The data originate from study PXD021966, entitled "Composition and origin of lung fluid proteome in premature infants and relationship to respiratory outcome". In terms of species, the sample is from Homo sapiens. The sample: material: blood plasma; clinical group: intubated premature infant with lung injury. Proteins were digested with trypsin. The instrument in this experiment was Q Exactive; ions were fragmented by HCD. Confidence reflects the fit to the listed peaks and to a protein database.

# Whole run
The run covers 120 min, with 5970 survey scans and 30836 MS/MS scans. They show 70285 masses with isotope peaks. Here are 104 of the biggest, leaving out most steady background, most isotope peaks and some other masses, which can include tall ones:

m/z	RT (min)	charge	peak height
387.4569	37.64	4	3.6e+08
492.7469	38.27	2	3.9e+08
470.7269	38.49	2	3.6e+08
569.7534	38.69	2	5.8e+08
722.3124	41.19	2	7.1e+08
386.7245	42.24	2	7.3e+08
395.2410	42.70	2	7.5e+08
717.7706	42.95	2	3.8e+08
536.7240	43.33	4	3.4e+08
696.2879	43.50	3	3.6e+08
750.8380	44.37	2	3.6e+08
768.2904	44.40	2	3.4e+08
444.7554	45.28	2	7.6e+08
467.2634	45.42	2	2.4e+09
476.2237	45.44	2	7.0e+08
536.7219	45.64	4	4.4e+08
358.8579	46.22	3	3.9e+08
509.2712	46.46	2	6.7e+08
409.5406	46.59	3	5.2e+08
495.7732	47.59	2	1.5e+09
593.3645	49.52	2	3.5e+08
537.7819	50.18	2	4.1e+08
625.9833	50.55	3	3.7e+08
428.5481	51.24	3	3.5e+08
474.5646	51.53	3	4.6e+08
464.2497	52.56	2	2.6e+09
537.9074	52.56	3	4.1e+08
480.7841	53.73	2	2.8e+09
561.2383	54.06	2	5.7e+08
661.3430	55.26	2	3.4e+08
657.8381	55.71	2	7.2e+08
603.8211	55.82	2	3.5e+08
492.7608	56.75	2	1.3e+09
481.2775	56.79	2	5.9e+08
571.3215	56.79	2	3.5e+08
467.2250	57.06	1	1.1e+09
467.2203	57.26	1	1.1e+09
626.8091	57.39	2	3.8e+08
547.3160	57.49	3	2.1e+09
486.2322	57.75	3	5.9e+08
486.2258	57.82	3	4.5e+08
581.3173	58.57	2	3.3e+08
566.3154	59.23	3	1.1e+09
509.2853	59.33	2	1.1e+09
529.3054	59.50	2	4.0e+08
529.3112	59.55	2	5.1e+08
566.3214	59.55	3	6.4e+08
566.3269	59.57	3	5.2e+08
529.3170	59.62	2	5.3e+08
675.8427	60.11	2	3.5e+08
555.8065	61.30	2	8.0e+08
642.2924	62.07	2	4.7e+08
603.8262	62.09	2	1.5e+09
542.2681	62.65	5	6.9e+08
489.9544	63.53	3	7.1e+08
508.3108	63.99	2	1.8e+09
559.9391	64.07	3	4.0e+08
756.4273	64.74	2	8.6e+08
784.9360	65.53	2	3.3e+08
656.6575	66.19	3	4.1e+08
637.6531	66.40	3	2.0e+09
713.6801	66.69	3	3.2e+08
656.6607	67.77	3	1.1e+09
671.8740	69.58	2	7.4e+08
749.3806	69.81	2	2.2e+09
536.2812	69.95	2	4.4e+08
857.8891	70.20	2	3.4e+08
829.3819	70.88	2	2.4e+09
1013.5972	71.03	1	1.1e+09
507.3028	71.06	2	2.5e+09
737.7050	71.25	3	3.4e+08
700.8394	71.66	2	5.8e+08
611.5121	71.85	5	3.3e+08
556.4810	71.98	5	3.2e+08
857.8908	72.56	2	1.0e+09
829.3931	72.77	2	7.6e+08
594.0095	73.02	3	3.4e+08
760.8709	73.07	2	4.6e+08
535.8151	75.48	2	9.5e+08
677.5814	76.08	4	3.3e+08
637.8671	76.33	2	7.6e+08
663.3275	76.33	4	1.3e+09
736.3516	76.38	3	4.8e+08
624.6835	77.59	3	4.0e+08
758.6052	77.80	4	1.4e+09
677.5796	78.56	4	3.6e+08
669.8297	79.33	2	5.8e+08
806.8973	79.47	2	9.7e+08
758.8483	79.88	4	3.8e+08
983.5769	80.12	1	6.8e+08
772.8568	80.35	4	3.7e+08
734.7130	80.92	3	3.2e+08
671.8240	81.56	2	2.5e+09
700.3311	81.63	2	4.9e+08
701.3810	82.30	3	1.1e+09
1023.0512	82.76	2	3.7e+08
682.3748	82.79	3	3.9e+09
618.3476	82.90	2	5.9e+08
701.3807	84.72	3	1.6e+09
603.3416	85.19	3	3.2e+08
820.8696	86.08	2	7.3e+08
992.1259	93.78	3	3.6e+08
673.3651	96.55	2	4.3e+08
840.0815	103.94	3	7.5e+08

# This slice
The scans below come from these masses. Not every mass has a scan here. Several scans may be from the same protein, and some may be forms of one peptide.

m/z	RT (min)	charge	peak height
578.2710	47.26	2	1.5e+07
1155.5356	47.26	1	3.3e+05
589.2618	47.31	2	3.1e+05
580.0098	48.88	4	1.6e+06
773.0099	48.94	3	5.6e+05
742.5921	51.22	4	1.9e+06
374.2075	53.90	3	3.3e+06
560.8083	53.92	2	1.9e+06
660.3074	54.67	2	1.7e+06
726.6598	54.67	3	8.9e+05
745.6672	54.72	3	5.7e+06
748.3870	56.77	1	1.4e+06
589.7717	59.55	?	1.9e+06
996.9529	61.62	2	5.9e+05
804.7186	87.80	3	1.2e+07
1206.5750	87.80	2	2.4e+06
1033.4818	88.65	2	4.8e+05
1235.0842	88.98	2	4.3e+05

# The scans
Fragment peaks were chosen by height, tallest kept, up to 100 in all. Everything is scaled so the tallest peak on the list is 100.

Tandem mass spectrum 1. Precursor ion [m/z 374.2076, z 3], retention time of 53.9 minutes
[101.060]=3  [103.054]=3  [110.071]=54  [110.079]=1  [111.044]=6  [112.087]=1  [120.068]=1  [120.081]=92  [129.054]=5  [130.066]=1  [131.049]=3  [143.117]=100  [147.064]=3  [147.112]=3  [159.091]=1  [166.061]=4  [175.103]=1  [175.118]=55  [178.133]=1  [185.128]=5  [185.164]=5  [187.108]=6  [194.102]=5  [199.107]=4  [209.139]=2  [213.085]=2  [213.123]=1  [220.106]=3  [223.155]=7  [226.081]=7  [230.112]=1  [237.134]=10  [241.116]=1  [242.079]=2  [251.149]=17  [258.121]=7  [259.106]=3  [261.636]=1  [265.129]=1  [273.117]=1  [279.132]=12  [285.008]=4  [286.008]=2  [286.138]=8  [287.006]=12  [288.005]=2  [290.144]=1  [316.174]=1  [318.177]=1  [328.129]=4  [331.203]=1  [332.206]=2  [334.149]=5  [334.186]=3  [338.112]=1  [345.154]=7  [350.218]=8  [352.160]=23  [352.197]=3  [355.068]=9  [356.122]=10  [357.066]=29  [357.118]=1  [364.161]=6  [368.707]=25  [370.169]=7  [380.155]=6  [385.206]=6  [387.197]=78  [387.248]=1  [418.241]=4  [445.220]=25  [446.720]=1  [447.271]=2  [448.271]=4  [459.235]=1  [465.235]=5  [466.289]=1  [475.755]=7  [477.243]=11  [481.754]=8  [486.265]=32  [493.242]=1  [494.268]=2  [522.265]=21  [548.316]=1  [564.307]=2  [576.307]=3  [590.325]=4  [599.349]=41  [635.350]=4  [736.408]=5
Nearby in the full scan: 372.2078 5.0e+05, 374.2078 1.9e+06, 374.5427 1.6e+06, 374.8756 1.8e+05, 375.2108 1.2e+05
Peak annotations: {"y1 +R": 175.118, "y2 +D": 290.144, "y3 +P": 387.197, "y3++": 194.102, "y4 +V": 486.265, "y5 +L": 599.349, "y6 +H": 736.408, "y6++": 368.707, "y7++ +V": 418.241, "y8++ +D": 475.755, "b2 +[Carbamidomethyl]-ID": 286.138, "b3 +V": 385.206, "b4 +H": 522.265, "b4++": 261.636, "b5 +L": 635.350, "b5++": 318.177, "y2-NH3": 273.117, "y3-NH3": 370.169, "a1": 143.117, "a4": 494.268, "int(VH-CO)": 209.139, "int(PD)": 213.085, "int(HL-CO)": 223.155, "int(VH)": 237.134, "int(HL)": 251.149, "int(VHL)": 350.218, "int(DVH)": 352.160, "int(HLVP)": 447.271, "Imm-H": 110.071, "Imm-R-NH3": 112.087}
Possible identities:
* [Carbamidomethyl]-IDVHLVPDR, 0.85
From: Complement factor H (CFH, P08603)

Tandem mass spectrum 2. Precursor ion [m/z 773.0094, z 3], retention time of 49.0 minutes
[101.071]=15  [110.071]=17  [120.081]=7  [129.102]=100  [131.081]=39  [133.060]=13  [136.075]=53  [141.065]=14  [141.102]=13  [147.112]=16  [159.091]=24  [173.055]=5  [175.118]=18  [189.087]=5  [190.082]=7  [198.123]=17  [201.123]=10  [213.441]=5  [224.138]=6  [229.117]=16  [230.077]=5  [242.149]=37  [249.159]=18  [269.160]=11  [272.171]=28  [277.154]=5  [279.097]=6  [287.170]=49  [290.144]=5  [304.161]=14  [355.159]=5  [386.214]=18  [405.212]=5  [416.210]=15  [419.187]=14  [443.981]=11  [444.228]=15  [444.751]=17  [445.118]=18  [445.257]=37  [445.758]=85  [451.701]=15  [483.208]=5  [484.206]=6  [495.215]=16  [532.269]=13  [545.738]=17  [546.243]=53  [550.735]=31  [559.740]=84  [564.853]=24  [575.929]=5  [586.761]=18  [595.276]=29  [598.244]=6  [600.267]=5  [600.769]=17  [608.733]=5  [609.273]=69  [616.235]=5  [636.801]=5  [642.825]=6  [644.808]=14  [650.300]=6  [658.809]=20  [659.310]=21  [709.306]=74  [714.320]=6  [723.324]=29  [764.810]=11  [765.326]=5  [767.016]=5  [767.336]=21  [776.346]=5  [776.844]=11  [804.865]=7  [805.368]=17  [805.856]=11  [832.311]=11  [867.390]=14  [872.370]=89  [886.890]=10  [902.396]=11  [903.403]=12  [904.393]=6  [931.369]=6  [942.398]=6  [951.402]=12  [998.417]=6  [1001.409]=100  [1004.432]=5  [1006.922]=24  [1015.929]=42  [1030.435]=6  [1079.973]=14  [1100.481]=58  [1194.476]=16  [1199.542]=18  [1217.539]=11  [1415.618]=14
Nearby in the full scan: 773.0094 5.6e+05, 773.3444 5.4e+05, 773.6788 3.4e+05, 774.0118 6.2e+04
Peak annotations: {"y1 +R": 175.118, "y2 +P": 272.171, "y3 +N": 386.214, "y4 +C[Carbamidomethyl]": 546.243, "y5 +Y": 709.306, "y5++": 355.159, "y6 +Y": 872.370, "y7 +E": 1001.409, "y8 +V": 1100.481, "y9 +V": 1199.542, "y11 +SE": 1415.618, "y12++ +H": 776.844, "y14++ +YG": 886.890, "y15++ +E": 951.402, "y16++ +E": 1015.929, "y17++ +K": 1079.973, "b2 +[Carbamidomethyl]-TK": 287.170, "b3 +E": 416.210, "b7": 902.396, "b7++": 451.701, "b8++ +S": 495.215, "b9++ +E": 559.740, "b10 +V": 1217.539, "b10++": 609.273, "b11++ +V": 658.809, "b12++ +E": 723.324, "b13++ +Y": 804.865, "y15-H2O++": 942.398, "y16-H2O++": 1006.922, "b2-H2O": 269.160, "b10-H2O++": 600.267, "b11-NH3++": 650.300, "b12-H2O++": 714.320, "a1": 131.081, "prec-NH3+++": 767.336, "int(EV-CO)": 201.123, "int(EV)": 229.117, "Imm-H": 110.071, "Imm-Y": 136.075, "b11++ M+1": 659.310, "b7 M+1": 903.403}
Possible identities:
* [Carbamidomethyl]-TKEEYGHSEVVEYYC[Carbamidomethyl]NPR, 0.65
* TK[Carbamidomethyl]EEYGHSEVVEYYC[Carbamidomethyl]NPR, 0.10
The site of the modification is ambiguous.
From: Complement factor H (CFH, P08603), if the peptide is right

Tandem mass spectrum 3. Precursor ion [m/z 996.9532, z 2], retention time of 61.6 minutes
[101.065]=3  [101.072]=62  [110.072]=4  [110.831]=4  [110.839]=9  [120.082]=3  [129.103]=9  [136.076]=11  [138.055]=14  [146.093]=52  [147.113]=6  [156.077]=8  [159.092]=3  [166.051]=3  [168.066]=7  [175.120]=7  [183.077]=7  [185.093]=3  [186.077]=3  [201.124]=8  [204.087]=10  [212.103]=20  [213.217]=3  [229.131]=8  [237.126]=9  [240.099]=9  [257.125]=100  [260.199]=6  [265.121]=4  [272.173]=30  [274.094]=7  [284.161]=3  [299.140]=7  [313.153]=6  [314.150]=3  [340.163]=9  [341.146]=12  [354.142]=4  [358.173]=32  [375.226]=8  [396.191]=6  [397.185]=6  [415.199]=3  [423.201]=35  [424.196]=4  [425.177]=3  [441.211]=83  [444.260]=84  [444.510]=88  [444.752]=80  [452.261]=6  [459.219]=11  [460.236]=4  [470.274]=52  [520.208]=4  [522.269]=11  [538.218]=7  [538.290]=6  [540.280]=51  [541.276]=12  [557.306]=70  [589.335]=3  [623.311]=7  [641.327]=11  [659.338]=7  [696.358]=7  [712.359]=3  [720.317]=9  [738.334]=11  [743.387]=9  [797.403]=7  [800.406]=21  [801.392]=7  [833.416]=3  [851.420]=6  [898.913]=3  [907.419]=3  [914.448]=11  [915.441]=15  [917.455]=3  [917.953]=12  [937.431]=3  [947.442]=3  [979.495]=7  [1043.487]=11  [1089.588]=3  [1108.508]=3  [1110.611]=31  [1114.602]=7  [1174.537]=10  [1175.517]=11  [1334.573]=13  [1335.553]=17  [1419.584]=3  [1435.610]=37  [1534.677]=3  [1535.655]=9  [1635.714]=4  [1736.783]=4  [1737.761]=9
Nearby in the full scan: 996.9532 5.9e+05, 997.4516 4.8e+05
Peak annotations: {"y1 +R": 175.120, "y2 +P": 272.173, "y4 +PT": 470.274, "y5 +S": 557.306, "y6 +W": 743.387, "y7 +G": 800.406, "y8 +N": 914.448, "y9 +E": 1043.487, "y10 +M": 1174.537, "y11 +C[Carbamidomethyl]": 1334.573, "y12 +T": 1435.610, "y13 +V": 1534.677, "y14 +T": 1635.714, "y15 +T": 1736.783, "b2 +[Carbamidomethyl]-AQ": 257.125, "b3 +T": 358.173, "b4 +T": 459.219, "b6 +VT": 659.338, "y4-H2O": 452.261, "b2-NH3": 240.099, "b3-H2O": 340.163, "b3-NH3": 341.146, "b4-H2O": 441.211, "b5-H2O": 540.280, "b6-H2O": 641.327, "b12-NH3": 1419.584, "a1": 101.072, "a2": 229.131, "int(SP)": 185.093, "int(TV)": 201.124, "Imm-W": 159.092}
Possible identities:
* [Carbamidomethyl]-AQTTVTC[Carbamidomethyl]MENGWSPTPR, 0.75
From: Complement factor H (CFH, P08603), if the peptide is right

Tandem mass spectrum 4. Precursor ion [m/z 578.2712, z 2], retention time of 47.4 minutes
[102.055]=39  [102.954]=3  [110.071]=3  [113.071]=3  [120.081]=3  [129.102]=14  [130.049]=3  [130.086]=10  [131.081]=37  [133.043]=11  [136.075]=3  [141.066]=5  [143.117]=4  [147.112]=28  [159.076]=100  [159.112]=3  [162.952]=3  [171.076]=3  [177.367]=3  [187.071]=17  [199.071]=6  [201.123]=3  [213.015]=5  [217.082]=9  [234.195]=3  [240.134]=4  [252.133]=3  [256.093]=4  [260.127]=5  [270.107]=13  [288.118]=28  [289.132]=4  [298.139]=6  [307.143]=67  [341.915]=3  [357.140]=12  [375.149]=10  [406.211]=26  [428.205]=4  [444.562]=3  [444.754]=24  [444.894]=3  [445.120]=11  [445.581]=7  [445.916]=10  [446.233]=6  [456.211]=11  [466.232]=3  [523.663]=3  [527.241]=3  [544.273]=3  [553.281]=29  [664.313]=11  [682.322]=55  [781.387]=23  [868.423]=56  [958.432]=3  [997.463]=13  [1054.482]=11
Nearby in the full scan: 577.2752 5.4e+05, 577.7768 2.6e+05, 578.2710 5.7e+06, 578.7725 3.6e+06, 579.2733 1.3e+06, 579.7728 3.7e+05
Peak annotations: {"y1 +K": 147.112, "y2 +C[Carbamidomethyl]": 307.143, "y3 +V": 406.211, "y4 +F": 553.281, "y5 +E": 682.322, "y6 +V": 781.387, "y7 +S": 868.423, "y8 +E": 997.463, "y9 +G": 1054.482, "b2 +TG": 159.076, "b3 +E": 288.118, "b4 +S": 375.149, "y1-H2O": 129.102, "y1-NH3": 130.086, "y2-H2O": 289.132, "y5-H2O": 664.313, "b2-H2O": 141.066, "b3-H2O": 270.107, "b4-H2O": 357.140, "b5-H2O": 456.211, "a2": 131.081, "a3": 260.127, "int(GE)": 187.071, "int(ES-H2O)": 199.071, "int(ES)": 217.082, "Imm-E": 102.055, "Imm-F": 120.081, "Imm-C(cam)": 133.043}
Possible identities:
* TGESVEFVC[Carbamidomethyl]K, 0.99
From: Complement factor H (CFH, P08603)

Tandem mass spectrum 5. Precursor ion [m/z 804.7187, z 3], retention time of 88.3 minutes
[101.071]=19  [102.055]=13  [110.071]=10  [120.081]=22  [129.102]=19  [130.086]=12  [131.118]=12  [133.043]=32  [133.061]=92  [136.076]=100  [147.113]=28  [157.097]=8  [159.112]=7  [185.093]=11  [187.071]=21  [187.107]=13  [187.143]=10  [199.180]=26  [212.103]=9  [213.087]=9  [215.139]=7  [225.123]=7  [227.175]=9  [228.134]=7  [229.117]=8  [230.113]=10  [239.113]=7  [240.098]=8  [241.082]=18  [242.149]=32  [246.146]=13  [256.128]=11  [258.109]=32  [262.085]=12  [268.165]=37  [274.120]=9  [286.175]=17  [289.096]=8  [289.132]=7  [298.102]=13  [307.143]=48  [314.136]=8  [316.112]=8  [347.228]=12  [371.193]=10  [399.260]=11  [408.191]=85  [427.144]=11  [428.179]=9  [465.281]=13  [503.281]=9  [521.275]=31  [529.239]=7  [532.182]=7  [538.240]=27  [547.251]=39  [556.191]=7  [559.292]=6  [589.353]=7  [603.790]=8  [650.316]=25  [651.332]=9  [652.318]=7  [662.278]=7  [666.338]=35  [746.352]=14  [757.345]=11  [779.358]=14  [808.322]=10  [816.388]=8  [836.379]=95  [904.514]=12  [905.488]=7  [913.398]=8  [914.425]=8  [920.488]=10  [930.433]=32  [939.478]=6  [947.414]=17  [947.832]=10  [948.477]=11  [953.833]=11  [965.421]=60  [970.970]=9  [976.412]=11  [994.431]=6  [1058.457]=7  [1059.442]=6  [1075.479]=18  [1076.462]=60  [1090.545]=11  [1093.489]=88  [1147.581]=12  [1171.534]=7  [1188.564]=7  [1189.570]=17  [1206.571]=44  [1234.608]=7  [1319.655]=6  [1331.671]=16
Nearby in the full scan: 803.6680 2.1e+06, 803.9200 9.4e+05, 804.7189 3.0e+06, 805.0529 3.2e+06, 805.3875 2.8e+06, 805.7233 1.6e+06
Peak annotations: {"y1 +K": 147.113, "y2 +C[Carbamidomethyl]": 307.143, "y3 +T": 408.191, "y4 +I": 521.275, "y5 +E": 650.316, "y6 +E": 779.358, "y7 +G": 836.379, "y8 +E": 965.421, "y10++ +IQ": 603.790, "b2 +VS": 187.107, "b3 +V": 286.175, "b4 +L": 399.260, "b5 +C[Carbamidomethyl]": 559.292, "b7 +QE": 816.388, "b8 +N": 930.433, "b9 +Y": 1093.489, "b10 +L": 1206.571, "b11 +I": 1319.655, "y1-H2O": 129.102, "y1-NH3": 130.086, "y2-H2O": 289.132, "y8-H2O": 947.414, "y9-H2O++": 538.240, "b3-H2O": 268.165, "b8-NH3": 913.398, "b9-H2O": 1075.479, "b9-NH3": 1076.462, "b10-H2O": 1188.564, "a2": 159.112, "int(EG)": 187.071, "int(IT-CO)": 187.143, "int(LI-CO)": 199.180, "int(IT)": 215.139, "int(LI)": 227.175, "int(QE-CO)": 230.113, "int(QE-H2O)": 240.098, "int(IQ)": 242.149, "int(QE)": 258.109, "int(TC[Carbamidomethyl])": 262.085, "int(LC[Carbamidomethyl])": 274.120, "int(C[Carbamidomethyl]Q)": 289.096, "int(EGE-H2O)": 298.102, "int(EGE)": 316.112, "int(IQE)": 371.193, "int(C[Carbamidomethyl]QEN)": 532.182, "Imm-Q": 101.071, "Imm-E": 102.055, "Imm-C(cam)": 133.043, "Imm-Y": 136.076}
Possible identities:
* VSVLC[Carbamidomethyl]QENYLIQEGEEITC[Carbamidomethyl]K, 0.99
From: Complement factor H (CFH, P08603)

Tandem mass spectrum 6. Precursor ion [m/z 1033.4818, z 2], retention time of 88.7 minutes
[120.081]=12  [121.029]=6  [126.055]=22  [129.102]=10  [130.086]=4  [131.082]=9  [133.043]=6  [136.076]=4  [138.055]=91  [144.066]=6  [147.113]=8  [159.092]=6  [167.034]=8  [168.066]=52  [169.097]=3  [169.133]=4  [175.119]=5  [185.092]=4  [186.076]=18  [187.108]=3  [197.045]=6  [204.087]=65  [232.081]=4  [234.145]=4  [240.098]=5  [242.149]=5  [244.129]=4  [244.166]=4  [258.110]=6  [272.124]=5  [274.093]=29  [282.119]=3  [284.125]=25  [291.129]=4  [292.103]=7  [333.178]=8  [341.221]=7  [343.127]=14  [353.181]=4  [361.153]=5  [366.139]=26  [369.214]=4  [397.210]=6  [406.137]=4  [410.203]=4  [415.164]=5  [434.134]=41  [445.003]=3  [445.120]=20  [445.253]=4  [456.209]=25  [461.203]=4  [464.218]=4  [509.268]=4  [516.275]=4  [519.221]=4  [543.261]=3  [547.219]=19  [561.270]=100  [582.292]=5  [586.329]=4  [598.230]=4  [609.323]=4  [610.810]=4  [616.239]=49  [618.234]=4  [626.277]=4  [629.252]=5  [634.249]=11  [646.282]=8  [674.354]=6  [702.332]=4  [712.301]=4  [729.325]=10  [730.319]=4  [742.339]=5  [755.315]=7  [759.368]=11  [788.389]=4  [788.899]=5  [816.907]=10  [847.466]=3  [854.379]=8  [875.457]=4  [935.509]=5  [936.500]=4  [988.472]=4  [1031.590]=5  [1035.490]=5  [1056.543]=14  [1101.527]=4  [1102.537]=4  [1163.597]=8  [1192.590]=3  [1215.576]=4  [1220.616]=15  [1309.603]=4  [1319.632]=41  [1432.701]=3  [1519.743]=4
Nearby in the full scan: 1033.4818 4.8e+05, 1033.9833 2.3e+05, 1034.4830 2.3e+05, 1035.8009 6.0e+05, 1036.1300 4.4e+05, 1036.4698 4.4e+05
Peak annotations: {"y1 +K": 147.113, "y3 +GE": 333.178, "y4 +M": 464.218, "y5 +P": 561.270, "y6 +I": 674.354, "y9 +ENA": 988.472, "y12 +PSF": 1319.632, "y13 +L": 1432.701, "y14 +S": 1519.743, "b3 +[Carbamidomethyl]-TDC[Carbamidomethyl]": 434.134, "b4 +L": 547.219, "b5 +S": 634.249, "y1-H2O": 129.102, "y1-NH3": 130.086, "y5-H2O": 543.261, "b5-H2O": 616.239, "b6-H2O": 729.325, "a1": 131.082, "a3": 406.137, "a4": 519.221, "int(C[Carbamidomethyl]LS)": 361.153, "int(PMGE)": 415.164, "int(PSFE)": 461.203, "int(PSFENA)": 646.282, "Imm-F": 120.081, "Imm-C(cam)": 133.043}
Possible identities:
* [Carbamidomethyl]-TDC[Carbamidomethyl]LSLPSFENAIPMGEK, 0.70
From: Complement factor H (CFH, P08603), if the peptide is right

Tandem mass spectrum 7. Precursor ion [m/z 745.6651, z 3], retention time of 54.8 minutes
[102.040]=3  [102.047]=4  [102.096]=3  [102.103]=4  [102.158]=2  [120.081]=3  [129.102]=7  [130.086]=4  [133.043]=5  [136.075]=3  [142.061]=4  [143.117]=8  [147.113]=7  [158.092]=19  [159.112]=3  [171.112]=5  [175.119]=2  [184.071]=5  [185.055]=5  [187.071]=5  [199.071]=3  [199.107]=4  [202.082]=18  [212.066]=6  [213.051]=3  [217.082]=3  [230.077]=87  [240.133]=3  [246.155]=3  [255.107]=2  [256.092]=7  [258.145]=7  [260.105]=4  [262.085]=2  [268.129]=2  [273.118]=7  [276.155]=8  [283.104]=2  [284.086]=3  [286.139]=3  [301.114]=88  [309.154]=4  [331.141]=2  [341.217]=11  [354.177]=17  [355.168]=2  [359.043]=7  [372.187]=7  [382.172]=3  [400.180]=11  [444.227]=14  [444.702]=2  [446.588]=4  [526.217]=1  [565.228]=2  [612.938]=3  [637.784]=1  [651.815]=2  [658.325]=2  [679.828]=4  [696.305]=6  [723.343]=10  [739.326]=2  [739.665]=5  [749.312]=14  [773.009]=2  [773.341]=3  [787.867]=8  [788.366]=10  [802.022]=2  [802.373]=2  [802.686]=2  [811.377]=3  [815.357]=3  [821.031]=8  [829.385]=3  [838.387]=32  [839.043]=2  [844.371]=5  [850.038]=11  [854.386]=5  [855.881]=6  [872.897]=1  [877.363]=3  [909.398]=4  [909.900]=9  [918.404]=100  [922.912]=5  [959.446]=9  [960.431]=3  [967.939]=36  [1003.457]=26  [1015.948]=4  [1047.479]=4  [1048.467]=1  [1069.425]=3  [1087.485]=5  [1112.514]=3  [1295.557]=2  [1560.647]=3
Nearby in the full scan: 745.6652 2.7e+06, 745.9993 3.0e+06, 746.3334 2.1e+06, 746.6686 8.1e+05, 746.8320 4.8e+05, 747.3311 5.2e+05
Peak annotations: {"y1 +K": 147.113, "y2 +E": 276.155, "y4 +C[Carbamidomethyl]E": 565.228, "y6 +PS": 749.312, "y8 +PL": 959.446, "y11++ +GWR": 679.828, "y12++ +S": 723.343, "y13++ +E": 787.867, "y14++ +T": 838.387, "y15++ +C[Carbamidomethyl]": 918.404, "y16++ +V": 967.939, "y17++ +A": 1003.457, "b2 +[Carbamidomethyl]-GD": 230.077, "b3 +A": 301.114, "b4 +V": 400.180, "y1-H2O": 129.102, "y1-NH3": 130.086, "y2-H2O": 258.145, "y14-H2O++": 829.385, "y15-H2O++": 909.398, "b2-H2O": 212.066, "b3-H2O": 283.104, "b4-H2O": 382.172, "a2": 202.082, "a3": 273.118, "a4": 372.187, "prec-H2O+++": 739.665, "int(AV-CO)": 143.117, "int(AV)": 171.112, "int(DA)": 187.071, "int(ES-H2O)": 199.071, "int(ES)": 217.082, "int(VC[Carbamidomethyl])": 260.105, "int(C[Carbamidomethyl]T)": 262.085, "int(DAV)": 286.139, "int(AVC[Carbamidomethyl])": 331.141, "Imm-C(cam)": 133.043, "y13++ M+1": 788.366, "y15-H2O++ M+1": 909.900}
Possible identities:
* [Carbamidomethyl]-GDAVC[Carbamidomethyl]TESGWRPLPSC[Carbamidomethyl]EEK, 0.55
* GD[Carbamidomethyl]AVC[Carbamidomethyl]TESGWRPLPSC[Carbamidomethyl]EEK, 0.15
The site of the modification is ambiguous.
From: Complement factor H (CFH, P08603), if the peptide is right

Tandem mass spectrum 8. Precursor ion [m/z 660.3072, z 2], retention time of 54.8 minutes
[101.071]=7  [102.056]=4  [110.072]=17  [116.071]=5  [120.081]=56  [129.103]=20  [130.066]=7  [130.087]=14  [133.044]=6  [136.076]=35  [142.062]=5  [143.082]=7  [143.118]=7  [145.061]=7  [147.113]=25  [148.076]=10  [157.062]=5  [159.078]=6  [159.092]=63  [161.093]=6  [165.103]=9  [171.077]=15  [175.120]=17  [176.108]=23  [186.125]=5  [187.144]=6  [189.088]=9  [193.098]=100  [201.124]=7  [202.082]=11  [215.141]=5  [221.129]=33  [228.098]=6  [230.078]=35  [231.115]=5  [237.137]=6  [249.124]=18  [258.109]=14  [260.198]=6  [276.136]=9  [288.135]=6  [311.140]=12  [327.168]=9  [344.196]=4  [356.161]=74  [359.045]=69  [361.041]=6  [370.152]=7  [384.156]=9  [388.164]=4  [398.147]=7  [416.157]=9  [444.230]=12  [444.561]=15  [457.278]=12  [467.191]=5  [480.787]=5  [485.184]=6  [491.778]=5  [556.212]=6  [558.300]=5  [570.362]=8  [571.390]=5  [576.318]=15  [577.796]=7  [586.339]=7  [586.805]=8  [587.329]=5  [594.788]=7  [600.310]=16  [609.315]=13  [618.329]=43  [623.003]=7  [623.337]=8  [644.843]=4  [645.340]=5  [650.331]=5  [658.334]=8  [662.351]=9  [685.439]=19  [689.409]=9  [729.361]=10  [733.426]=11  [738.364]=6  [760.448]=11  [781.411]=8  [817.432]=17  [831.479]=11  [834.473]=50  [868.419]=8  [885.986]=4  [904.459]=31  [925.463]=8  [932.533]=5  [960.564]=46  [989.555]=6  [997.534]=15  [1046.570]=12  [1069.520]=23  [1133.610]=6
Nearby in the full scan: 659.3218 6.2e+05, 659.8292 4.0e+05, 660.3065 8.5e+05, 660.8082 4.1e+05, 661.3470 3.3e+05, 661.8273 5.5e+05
Peak annotations: {"y1 +K": 147.113, "y2 +I": 260.198, "y5 +PTC[Carbamidomethyl]": 618.329, "y7 +AQ": 817.432, "y8 +S": 904.459, "b2 +[Carbamidomethyl]-DG": 230.078, "b3 +W": 416.157, "y1-H2O": 129.103, "y1-NH3": 130.087, "y6-NH3": 729.361, "b3-H2O": 398.147, "b4-H2O": 485.184, "b5-H2O": 556.212, "a1": 145.061, "a2": 202.082, "a3": 388.164, "int(QPT)": 327.168, "Imm-Q": 101.071, "Imm-C(cam)": 133.044, "Imm-W": 159.092}
Possible identities:
* [Carbamidomethyl]-DGWSAQPTC[Carbamidomethyl]IK, 0.40
* D[Carbamidomethyl]GWSAQPTC[Carbamidomethyl]IK, 0.30
The site of the modification is ambiguous.
From: Complement factor H (CFH, P08603), if the peptide is right

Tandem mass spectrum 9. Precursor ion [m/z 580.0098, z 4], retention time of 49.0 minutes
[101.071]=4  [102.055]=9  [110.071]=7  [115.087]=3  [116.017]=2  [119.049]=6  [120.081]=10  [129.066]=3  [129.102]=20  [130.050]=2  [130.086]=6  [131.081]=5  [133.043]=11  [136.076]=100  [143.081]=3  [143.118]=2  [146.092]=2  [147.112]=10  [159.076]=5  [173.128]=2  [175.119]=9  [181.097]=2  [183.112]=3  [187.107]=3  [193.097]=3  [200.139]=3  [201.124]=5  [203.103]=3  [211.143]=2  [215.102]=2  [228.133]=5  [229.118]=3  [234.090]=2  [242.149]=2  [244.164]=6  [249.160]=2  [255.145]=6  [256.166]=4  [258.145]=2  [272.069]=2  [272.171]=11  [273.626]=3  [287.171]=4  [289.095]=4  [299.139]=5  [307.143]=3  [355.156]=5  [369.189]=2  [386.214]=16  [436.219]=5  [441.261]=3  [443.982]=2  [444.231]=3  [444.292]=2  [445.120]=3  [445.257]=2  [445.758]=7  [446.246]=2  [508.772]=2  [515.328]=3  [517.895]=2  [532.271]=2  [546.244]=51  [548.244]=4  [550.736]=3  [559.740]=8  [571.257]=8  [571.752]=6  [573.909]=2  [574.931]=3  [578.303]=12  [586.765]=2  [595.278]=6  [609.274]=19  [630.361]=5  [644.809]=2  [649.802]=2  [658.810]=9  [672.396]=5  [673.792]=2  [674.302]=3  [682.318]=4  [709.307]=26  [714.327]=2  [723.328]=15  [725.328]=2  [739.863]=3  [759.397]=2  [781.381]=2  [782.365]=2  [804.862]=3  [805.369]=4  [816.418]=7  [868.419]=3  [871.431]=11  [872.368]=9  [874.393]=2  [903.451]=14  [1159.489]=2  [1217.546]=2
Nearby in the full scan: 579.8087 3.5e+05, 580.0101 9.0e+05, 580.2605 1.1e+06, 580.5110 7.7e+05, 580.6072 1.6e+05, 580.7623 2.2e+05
Peak annotations: {"y1 +R": 175.119, "y2 +P": 272.171, "y3 +N": 386.214, "y4 +C[Carbamidomethyl]": 546.244, "y4++": 273.626, "y5 +Y": 709.307, "y5++": 355.156, "y6 +Y": 872.368, "b1 +[Carbamidomethyl]-T": 159.076, "b2 +K": 287.171, "b9++": 559.740, "b10 +V": 1217.546, "b10++": 609.274, "b11++ +V": 658.810, "b12++ +E": 723.328, "b13++ +Y": 804.862, "y2-NH3": 255.145, "y3-NH3": 369.189, "b11-H2O++": 649.802, "b12-H2O++": 714.327, "a1": 131.081, "int(EV-CO)": 201.124, "int(EV)": 229.118, "int(KE)": 258.145, "Imm-E": 102.055, "Imm-H": 110.071, "Imm-C(cam)": 133.043, "Imm-Y": 136.076, "b13++ M+1": 805.369}
Possible identities:
* [Carbamidomethyl]-TKEEYGHSEVVEYYC[Carbamidomethyl]NPR, 0.75
* TK[Carbamidomethyl]EEYGHSEVVEYYC[Carbamidomethyl]NPR, 0.05
The site of the modification is ambiguous.
From: Complement factor H (CFH, P08603), if the peptide is right

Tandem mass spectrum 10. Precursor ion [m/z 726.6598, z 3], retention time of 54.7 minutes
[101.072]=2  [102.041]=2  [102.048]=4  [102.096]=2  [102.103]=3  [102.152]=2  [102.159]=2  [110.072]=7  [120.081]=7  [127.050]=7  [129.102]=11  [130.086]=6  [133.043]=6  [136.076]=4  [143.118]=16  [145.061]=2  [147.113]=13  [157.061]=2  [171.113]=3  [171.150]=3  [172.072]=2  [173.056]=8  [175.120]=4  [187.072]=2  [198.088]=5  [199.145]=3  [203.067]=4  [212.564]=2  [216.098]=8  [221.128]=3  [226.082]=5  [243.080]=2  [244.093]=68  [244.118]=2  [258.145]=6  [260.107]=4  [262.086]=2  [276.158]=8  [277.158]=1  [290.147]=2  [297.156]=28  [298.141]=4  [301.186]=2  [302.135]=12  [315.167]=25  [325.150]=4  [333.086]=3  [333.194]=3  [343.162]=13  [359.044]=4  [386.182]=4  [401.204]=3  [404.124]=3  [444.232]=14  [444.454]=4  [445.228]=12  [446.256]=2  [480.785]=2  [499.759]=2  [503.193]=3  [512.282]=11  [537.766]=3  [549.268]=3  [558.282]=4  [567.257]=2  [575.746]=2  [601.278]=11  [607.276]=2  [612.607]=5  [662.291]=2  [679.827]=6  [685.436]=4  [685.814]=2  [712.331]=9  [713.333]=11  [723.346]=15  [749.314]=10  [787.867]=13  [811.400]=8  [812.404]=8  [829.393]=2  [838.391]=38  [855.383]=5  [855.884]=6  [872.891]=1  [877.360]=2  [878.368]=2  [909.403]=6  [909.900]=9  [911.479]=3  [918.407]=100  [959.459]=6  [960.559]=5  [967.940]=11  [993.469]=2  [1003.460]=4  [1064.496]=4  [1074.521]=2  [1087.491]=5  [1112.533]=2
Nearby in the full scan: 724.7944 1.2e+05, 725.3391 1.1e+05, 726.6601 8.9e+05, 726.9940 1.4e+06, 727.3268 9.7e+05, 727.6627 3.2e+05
Peak annotations: {"y1 +K": 147.113, "y2 +E": 276.158, "y6": 749.314, "y8 +PL": 959.459, "y9++ +R": 558.282, "y11++ +GW": 679.827, "y12++ +S": 723.346, "y13++ +E": 787.867, "y14++ +T": 838.391, "y15++ +C[Carbamidomethyl]": 918.407, "y16++ +V": 967.940, "y17++ +A": 1003.460, "b2 +GD": 173.056, "b3 +A": 244.093, "b4 +V": 343.162, "b5 +C[Carbamidomethyl]": 503.193, "y1-H2O": 129.102, "y1-NH3": 130.086, "y2-H2O": 258.145, "y14-H2O++": 829.393, "y15-H2O++": 909.403, "y15-NH3++": 909.900, "b3-H2O": 226.082, "b4-H2O": 325.150, "a2": 145.061, "a3": 216.098, "a4": 315.167, "int(AV-CO)": 143.118, "int(AV)": 171.113, "int(DA)": 187.072, "int(VC[Carbamidomethyl])": 260.107, "int(C[Carbamidomethyl]T)": 262.086, "Imm-C(cam)": 133.043}
Possible identities:
* GDAVC[Carbamidomethyl]TESGWRPLPSC[Carbamidomethyl]EEK, 0.99
From: Complement factor H (CFH, P08603)

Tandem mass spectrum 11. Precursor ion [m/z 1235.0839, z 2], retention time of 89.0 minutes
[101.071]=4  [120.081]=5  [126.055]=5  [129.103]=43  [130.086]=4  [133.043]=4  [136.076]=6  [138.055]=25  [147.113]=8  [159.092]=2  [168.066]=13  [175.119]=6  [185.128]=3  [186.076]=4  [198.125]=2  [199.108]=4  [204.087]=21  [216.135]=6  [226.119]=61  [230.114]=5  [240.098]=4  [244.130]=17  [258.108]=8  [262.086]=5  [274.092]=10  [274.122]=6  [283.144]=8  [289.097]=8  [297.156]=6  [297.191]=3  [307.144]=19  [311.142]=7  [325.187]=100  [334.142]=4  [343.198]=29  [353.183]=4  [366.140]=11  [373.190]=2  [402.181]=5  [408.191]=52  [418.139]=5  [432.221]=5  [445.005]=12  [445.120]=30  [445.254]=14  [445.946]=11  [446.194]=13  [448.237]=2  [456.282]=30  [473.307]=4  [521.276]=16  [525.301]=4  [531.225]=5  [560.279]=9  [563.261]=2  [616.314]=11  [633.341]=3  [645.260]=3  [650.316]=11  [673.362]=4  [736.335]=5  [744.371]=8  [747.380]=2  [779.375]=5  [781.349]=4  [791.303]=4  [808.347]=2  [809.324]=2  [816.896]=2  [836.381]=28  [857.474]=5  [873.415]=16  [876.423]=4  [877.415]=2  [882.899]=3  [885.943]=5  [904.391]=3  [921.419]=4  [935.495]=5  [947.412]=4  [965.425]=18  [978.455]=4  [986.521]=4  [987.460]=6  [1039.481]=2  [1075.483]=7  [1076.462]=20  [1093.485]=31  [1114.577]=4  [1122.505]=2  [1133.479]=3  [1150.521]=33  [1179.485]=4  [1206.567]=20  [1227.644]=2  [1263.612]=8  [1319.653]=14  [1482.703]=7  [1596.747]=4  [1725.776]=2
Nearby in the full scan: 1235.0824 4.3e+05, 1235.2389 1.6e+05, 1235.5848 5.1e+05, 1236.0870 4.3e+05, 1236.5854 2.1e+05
Relative to scan 5, this peptide measures about 57.02 Da heavier. Shared peaks include scan 5's y1, y2, y3, y4, y5, y7 and y8. Shifted by that mass: scan 5's b2 to 244.130, b3 to 343.198, b4 to 456.282, b5 to 616.314, b7 to 873.415.
Peak annotations: {"y1 +K": 147.113, "y2 +C[Carbamidomethyl]": 307.144, "y3 +T": 408.191, "y4 +I": 521.276, "y5 +E": 650.316, "y7 +GE": 836.381, "y8 +E": 965.425, "y9 +Q": 1093.485, "y10 +I": 1206.567, "y11 +L": 1319.653, "y12 +Y": 1482.703, "y13 +N": 1596.747, "b2 +[Carbamidomethyl]-VS": 244.130, "b3 +V": 343.198, "b4 +L": 456.282, "b5 +C[Carbamidomethyl]": 616.314, "b6 +Q": 744.371, "b7 +E": 873.415, "b8 +N": 987.460, "b9 +Y": 1150.521, "b10 +L": 1263.612, "y1-NH3": 130.086, "y8-H2O": 947.412, "y9-H2O": 1075.483, "y9-NH3": 1076.462, "b2-H2O": 226.119, "b3-H2O": 325.187, "a1": 129.103, "a2": 216.135, "int(QE-CO)": 230.114, "int(QE-H2O)": 240.098, "int(QE)": 258.108, "int(TC[Carbamidomethyl])": 262.086, "int(LC[Carbamidomethyl])": 274.122, "int(C[Carbamidomethyl]Q)": 289.097, "int(VLC[Carbamidomethyl])": 373.190, "int(LC[Carbamidomethyl]Q)": 402.181, "int(C[Carbamidomethyl]QE)": 418.139, "int(LC[Carbamidomethyl]QE)": 531.225, "Imm-Q": 101.071, "Imm-C(cam)": 133.043, "Imm-Y": 136.076}
Possible identities:
* [Carbamidomethyl]-VSVLC[Carbamidomethyl]QENYLIQEGEEITC[Carbamidomethyl]K, 0.75
From: Complement factor H (CFH, P08603), if the peptide is right

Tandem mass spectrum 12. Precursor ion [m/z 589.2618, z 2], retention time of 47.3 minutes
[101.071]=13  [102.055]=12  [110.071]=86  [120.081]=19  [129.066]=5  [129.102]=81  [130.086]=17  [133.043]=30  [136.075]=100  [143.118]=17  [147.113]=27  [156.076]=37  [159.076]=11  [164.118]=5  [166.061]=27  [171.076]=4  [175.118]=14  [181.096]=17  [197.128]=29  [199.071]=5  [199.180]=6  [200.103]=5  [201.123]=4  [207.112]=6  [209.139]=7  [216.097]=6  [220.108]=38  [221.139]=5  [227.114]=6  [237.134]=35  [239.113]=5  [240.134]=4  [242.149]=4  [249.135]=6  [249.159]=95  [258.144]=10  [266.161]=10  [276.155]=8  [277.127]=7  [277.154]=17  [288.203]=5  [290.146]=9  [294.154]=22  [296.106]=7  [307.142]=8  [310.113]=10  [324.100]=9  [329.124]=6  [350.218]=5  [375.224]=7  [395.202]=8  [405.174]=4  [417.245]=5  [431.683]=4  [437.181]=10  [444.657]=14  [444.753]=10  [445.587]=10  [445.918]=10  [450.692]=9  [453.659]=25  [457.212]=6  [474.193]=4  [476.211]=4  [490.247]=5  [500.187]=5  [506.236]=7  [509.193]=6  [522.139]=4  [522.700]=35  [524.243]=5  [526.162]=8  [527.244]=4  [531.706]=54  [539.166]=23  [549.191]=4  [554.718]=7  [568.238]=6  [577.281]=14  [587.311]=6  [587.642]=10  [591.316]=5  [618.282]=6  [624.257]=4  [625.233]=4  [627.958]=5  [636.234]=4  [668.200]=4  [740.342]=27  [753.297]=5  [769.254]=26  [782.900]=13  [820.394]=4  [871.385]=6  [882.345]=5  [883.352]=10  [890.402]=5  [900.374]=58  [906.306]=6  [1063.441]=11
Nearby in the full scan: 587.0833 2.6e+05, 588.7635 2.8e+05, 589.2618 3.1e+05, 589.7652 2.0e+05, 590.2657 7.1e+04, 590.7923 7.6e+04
Peak annotations: {"y1 +K": 147.113, "y2 +C[Carbamidomethyl]": 307.142, "y7": 890.402, "b2 +TG": 159.076, "b6": 625.233, "b8 +FV": 871.385, "y1-H2O": 129.102, "y1-NH3": 130.086, "Imm-E": 102.055, "Imm-F": 120.081, "Imm-C(cam)": 133.043}
Possible identities:
* TGESVEFVC[Carbamidomethyl]K and a sodium ion in place of a proton (+21.982 Da), position not fixed by the fragments, 0.35
From: Complement factor H (CFH, P08603), if the peptide is right

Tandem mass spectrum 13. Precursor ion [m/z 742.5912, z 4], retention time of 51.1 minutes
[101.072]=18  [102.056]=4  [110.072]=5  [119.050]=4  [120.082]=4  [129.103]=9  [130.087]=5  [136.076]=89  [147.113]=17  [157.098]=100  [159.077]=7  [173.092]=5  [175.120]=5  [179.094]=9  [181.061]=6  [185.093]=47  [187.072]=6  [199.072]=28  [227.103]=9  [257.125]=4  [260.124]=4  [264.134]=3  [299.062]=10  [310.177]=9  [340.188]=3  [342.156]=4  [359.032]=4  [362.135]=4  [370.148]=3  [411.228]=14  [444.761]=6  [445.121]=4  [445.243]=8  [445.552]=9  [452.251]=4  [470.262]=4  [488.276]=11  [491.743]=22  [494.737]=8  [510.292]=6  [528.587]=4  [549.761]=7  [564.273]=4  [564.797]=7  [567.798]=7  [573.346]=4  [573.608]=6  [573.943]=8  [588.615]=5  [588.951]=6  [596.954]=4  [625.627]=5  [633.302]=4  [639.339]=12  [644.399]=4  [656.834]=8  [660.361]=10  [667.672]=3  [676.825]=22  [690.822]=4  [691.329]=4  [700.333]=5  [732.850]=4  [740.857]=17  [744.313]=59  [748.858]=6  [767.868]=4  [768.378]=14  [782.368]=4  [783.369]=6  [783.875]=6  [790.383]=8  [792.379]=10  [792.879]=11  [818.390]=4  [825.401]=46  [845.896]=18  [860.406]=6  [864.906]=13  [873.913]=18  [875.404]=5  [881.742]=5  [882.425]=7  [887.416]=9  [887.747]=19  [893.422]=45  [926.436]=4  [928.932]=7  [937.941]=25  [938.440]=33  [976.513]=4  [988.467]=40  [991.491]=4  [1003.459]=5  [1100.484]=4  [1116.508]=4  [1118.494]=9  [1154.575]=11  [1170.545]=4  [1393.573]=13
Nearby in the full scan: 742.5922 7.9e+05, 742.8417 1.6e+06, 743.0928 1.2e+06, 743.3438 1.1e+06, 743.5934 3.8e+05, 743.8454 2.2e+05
Peak annotations: {"y1 +K": 147.113, "y2 +Y": 310.177, "y3 +T": 411.228, "y4 +V": 510.292, "y5 +E": 639.339, "y6 +E": 768.378, "y7 +G": 825.401, "y8 +Y": 988.467, "y8++": 494.737, "y9 +Q": 1116.508, "b2 +SP": 185.093, "b13++": 700.333, "b17++": 926.436, "b20++ +QYG": 1100.484, "y1-H2O": 129.103, "y1-NH3": 130.087, "y9-H2O++": 549.761, "b3-H2O": 264.134, "b13-H2O++": 691.329, "b15-H2O++": 792.379, "a2": 157.098, "int(PEI)": 340.188, "Imm-Q": 101.072, "Imm-E": 102.056, "Imm-H": 110.072, "Imm-Y": 136.076, "b15-H2O++ M+1": 792.879}
Possible identities:
* SPPEISHGVVAH[Carbamidomethyl]MSDSYQYGEEVTYK, 0.15
* SPPEISH[Carbamidomethyl]GVVAHMSDSYQYGEEVTYK, 0.10
* SPPE[Carbamidomethyl]ISHGVVAHMSDSYQYGEEVTYK, 0.05
The site of the modification is ambiguous.
From: Complement factor H (CFH, P08603), if the peptide is right

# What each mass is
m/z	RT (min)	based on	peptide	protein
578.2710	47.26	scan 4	TGESVEFVC[Carbamidomethyl]K	CFH
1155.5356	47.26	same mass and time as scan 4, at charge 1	TGESVEFVC[Carbamidomethyl]K	CFH
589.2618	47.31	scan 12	TGESVEFVC[Carbamidomethyl]K, carrying a sodium ion in place of a proton (+21.982 Da) at an undetermined site (only a guess)	CFH, if the peptide is right
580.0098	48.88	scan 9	[Carbamidomethyl]-TKEEYGHSEVVEYYC[Carbamidomethyl]NPR (uncertain)	CFH, if the peptide is right
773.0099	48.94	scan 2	[Carbamidomethyl]-TKEEYGHSEVVEYYC[Carbamidomethyl]NPR (uncertain)	CFH, if the peptide is right
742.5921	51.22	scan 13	SPPEISHGVVAH[Carbamidomethyl]MSDSYQYGEEVTYK (only a guess)	CFH, if the peptide is right
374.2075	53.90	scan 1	[Carbamidomethyl]-IDVHLVPDR	CFH
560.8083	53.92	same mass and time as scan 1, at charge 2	[Carbamidomethyl]-IDVHLVPDR	CFH
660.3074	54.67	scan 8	[Carbamidomethyl]-DGWSAQPTC[Carbamidomethyl]IK (only a guess)	CFH, if the peptide is right
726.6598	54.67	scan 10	GDAVC[Carbamidomethyl]TESGWRPLPSC[Carbamidomethyl]EEK	CFH
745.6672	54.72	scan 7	[Carbamidomethyl]-GDAVC[Carbamidomethyl]TESGWRPLPSC[Carbamidomethyl]EEK (uncertain)	CFH, if the peptide is right
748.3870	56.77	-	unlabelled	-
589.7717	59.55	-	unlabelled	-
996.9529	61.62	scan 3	[Carbamidomethyl]-AQTTVTC[Carbamidomethyl]MENGWSPTPR (uncertain)	CFH, if the peptide is right
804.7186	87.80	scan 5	VSVLC[Carbamidomethyl]QENYLIQEGEEITC[Carbamidomethyl]K	CFH
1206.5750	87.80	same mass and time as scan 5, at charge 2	VSVLC[Carbamidomethyl]QENYLIQEGEEITC[Carbamidomethyl]K	CFH
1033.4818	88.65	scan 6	[Carbamidomethyl]-TDC[Carbamidomethyl]LSLPSFENAIPMGEK (uncertain)	CFH, if the peptide is right
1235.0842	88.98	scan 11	[Carbamidomethyl]-VSVLC[Carbamidomethyl]QENYLIQEGEEITC[Carbamidomethyl]K (uncertain)	CFH, if the peptide is right

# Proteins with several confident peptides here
- Scans 1, 4, 5 and 10: 4 peptides of Complement factor H (CFH, P08603). These scans cover residues 247-265, 574-582, 835-854 and 1193-1202 of its 1231 residues. Scans 2, 3, 6, 7, 8, 9, 11, 12 and 13 may belong here too.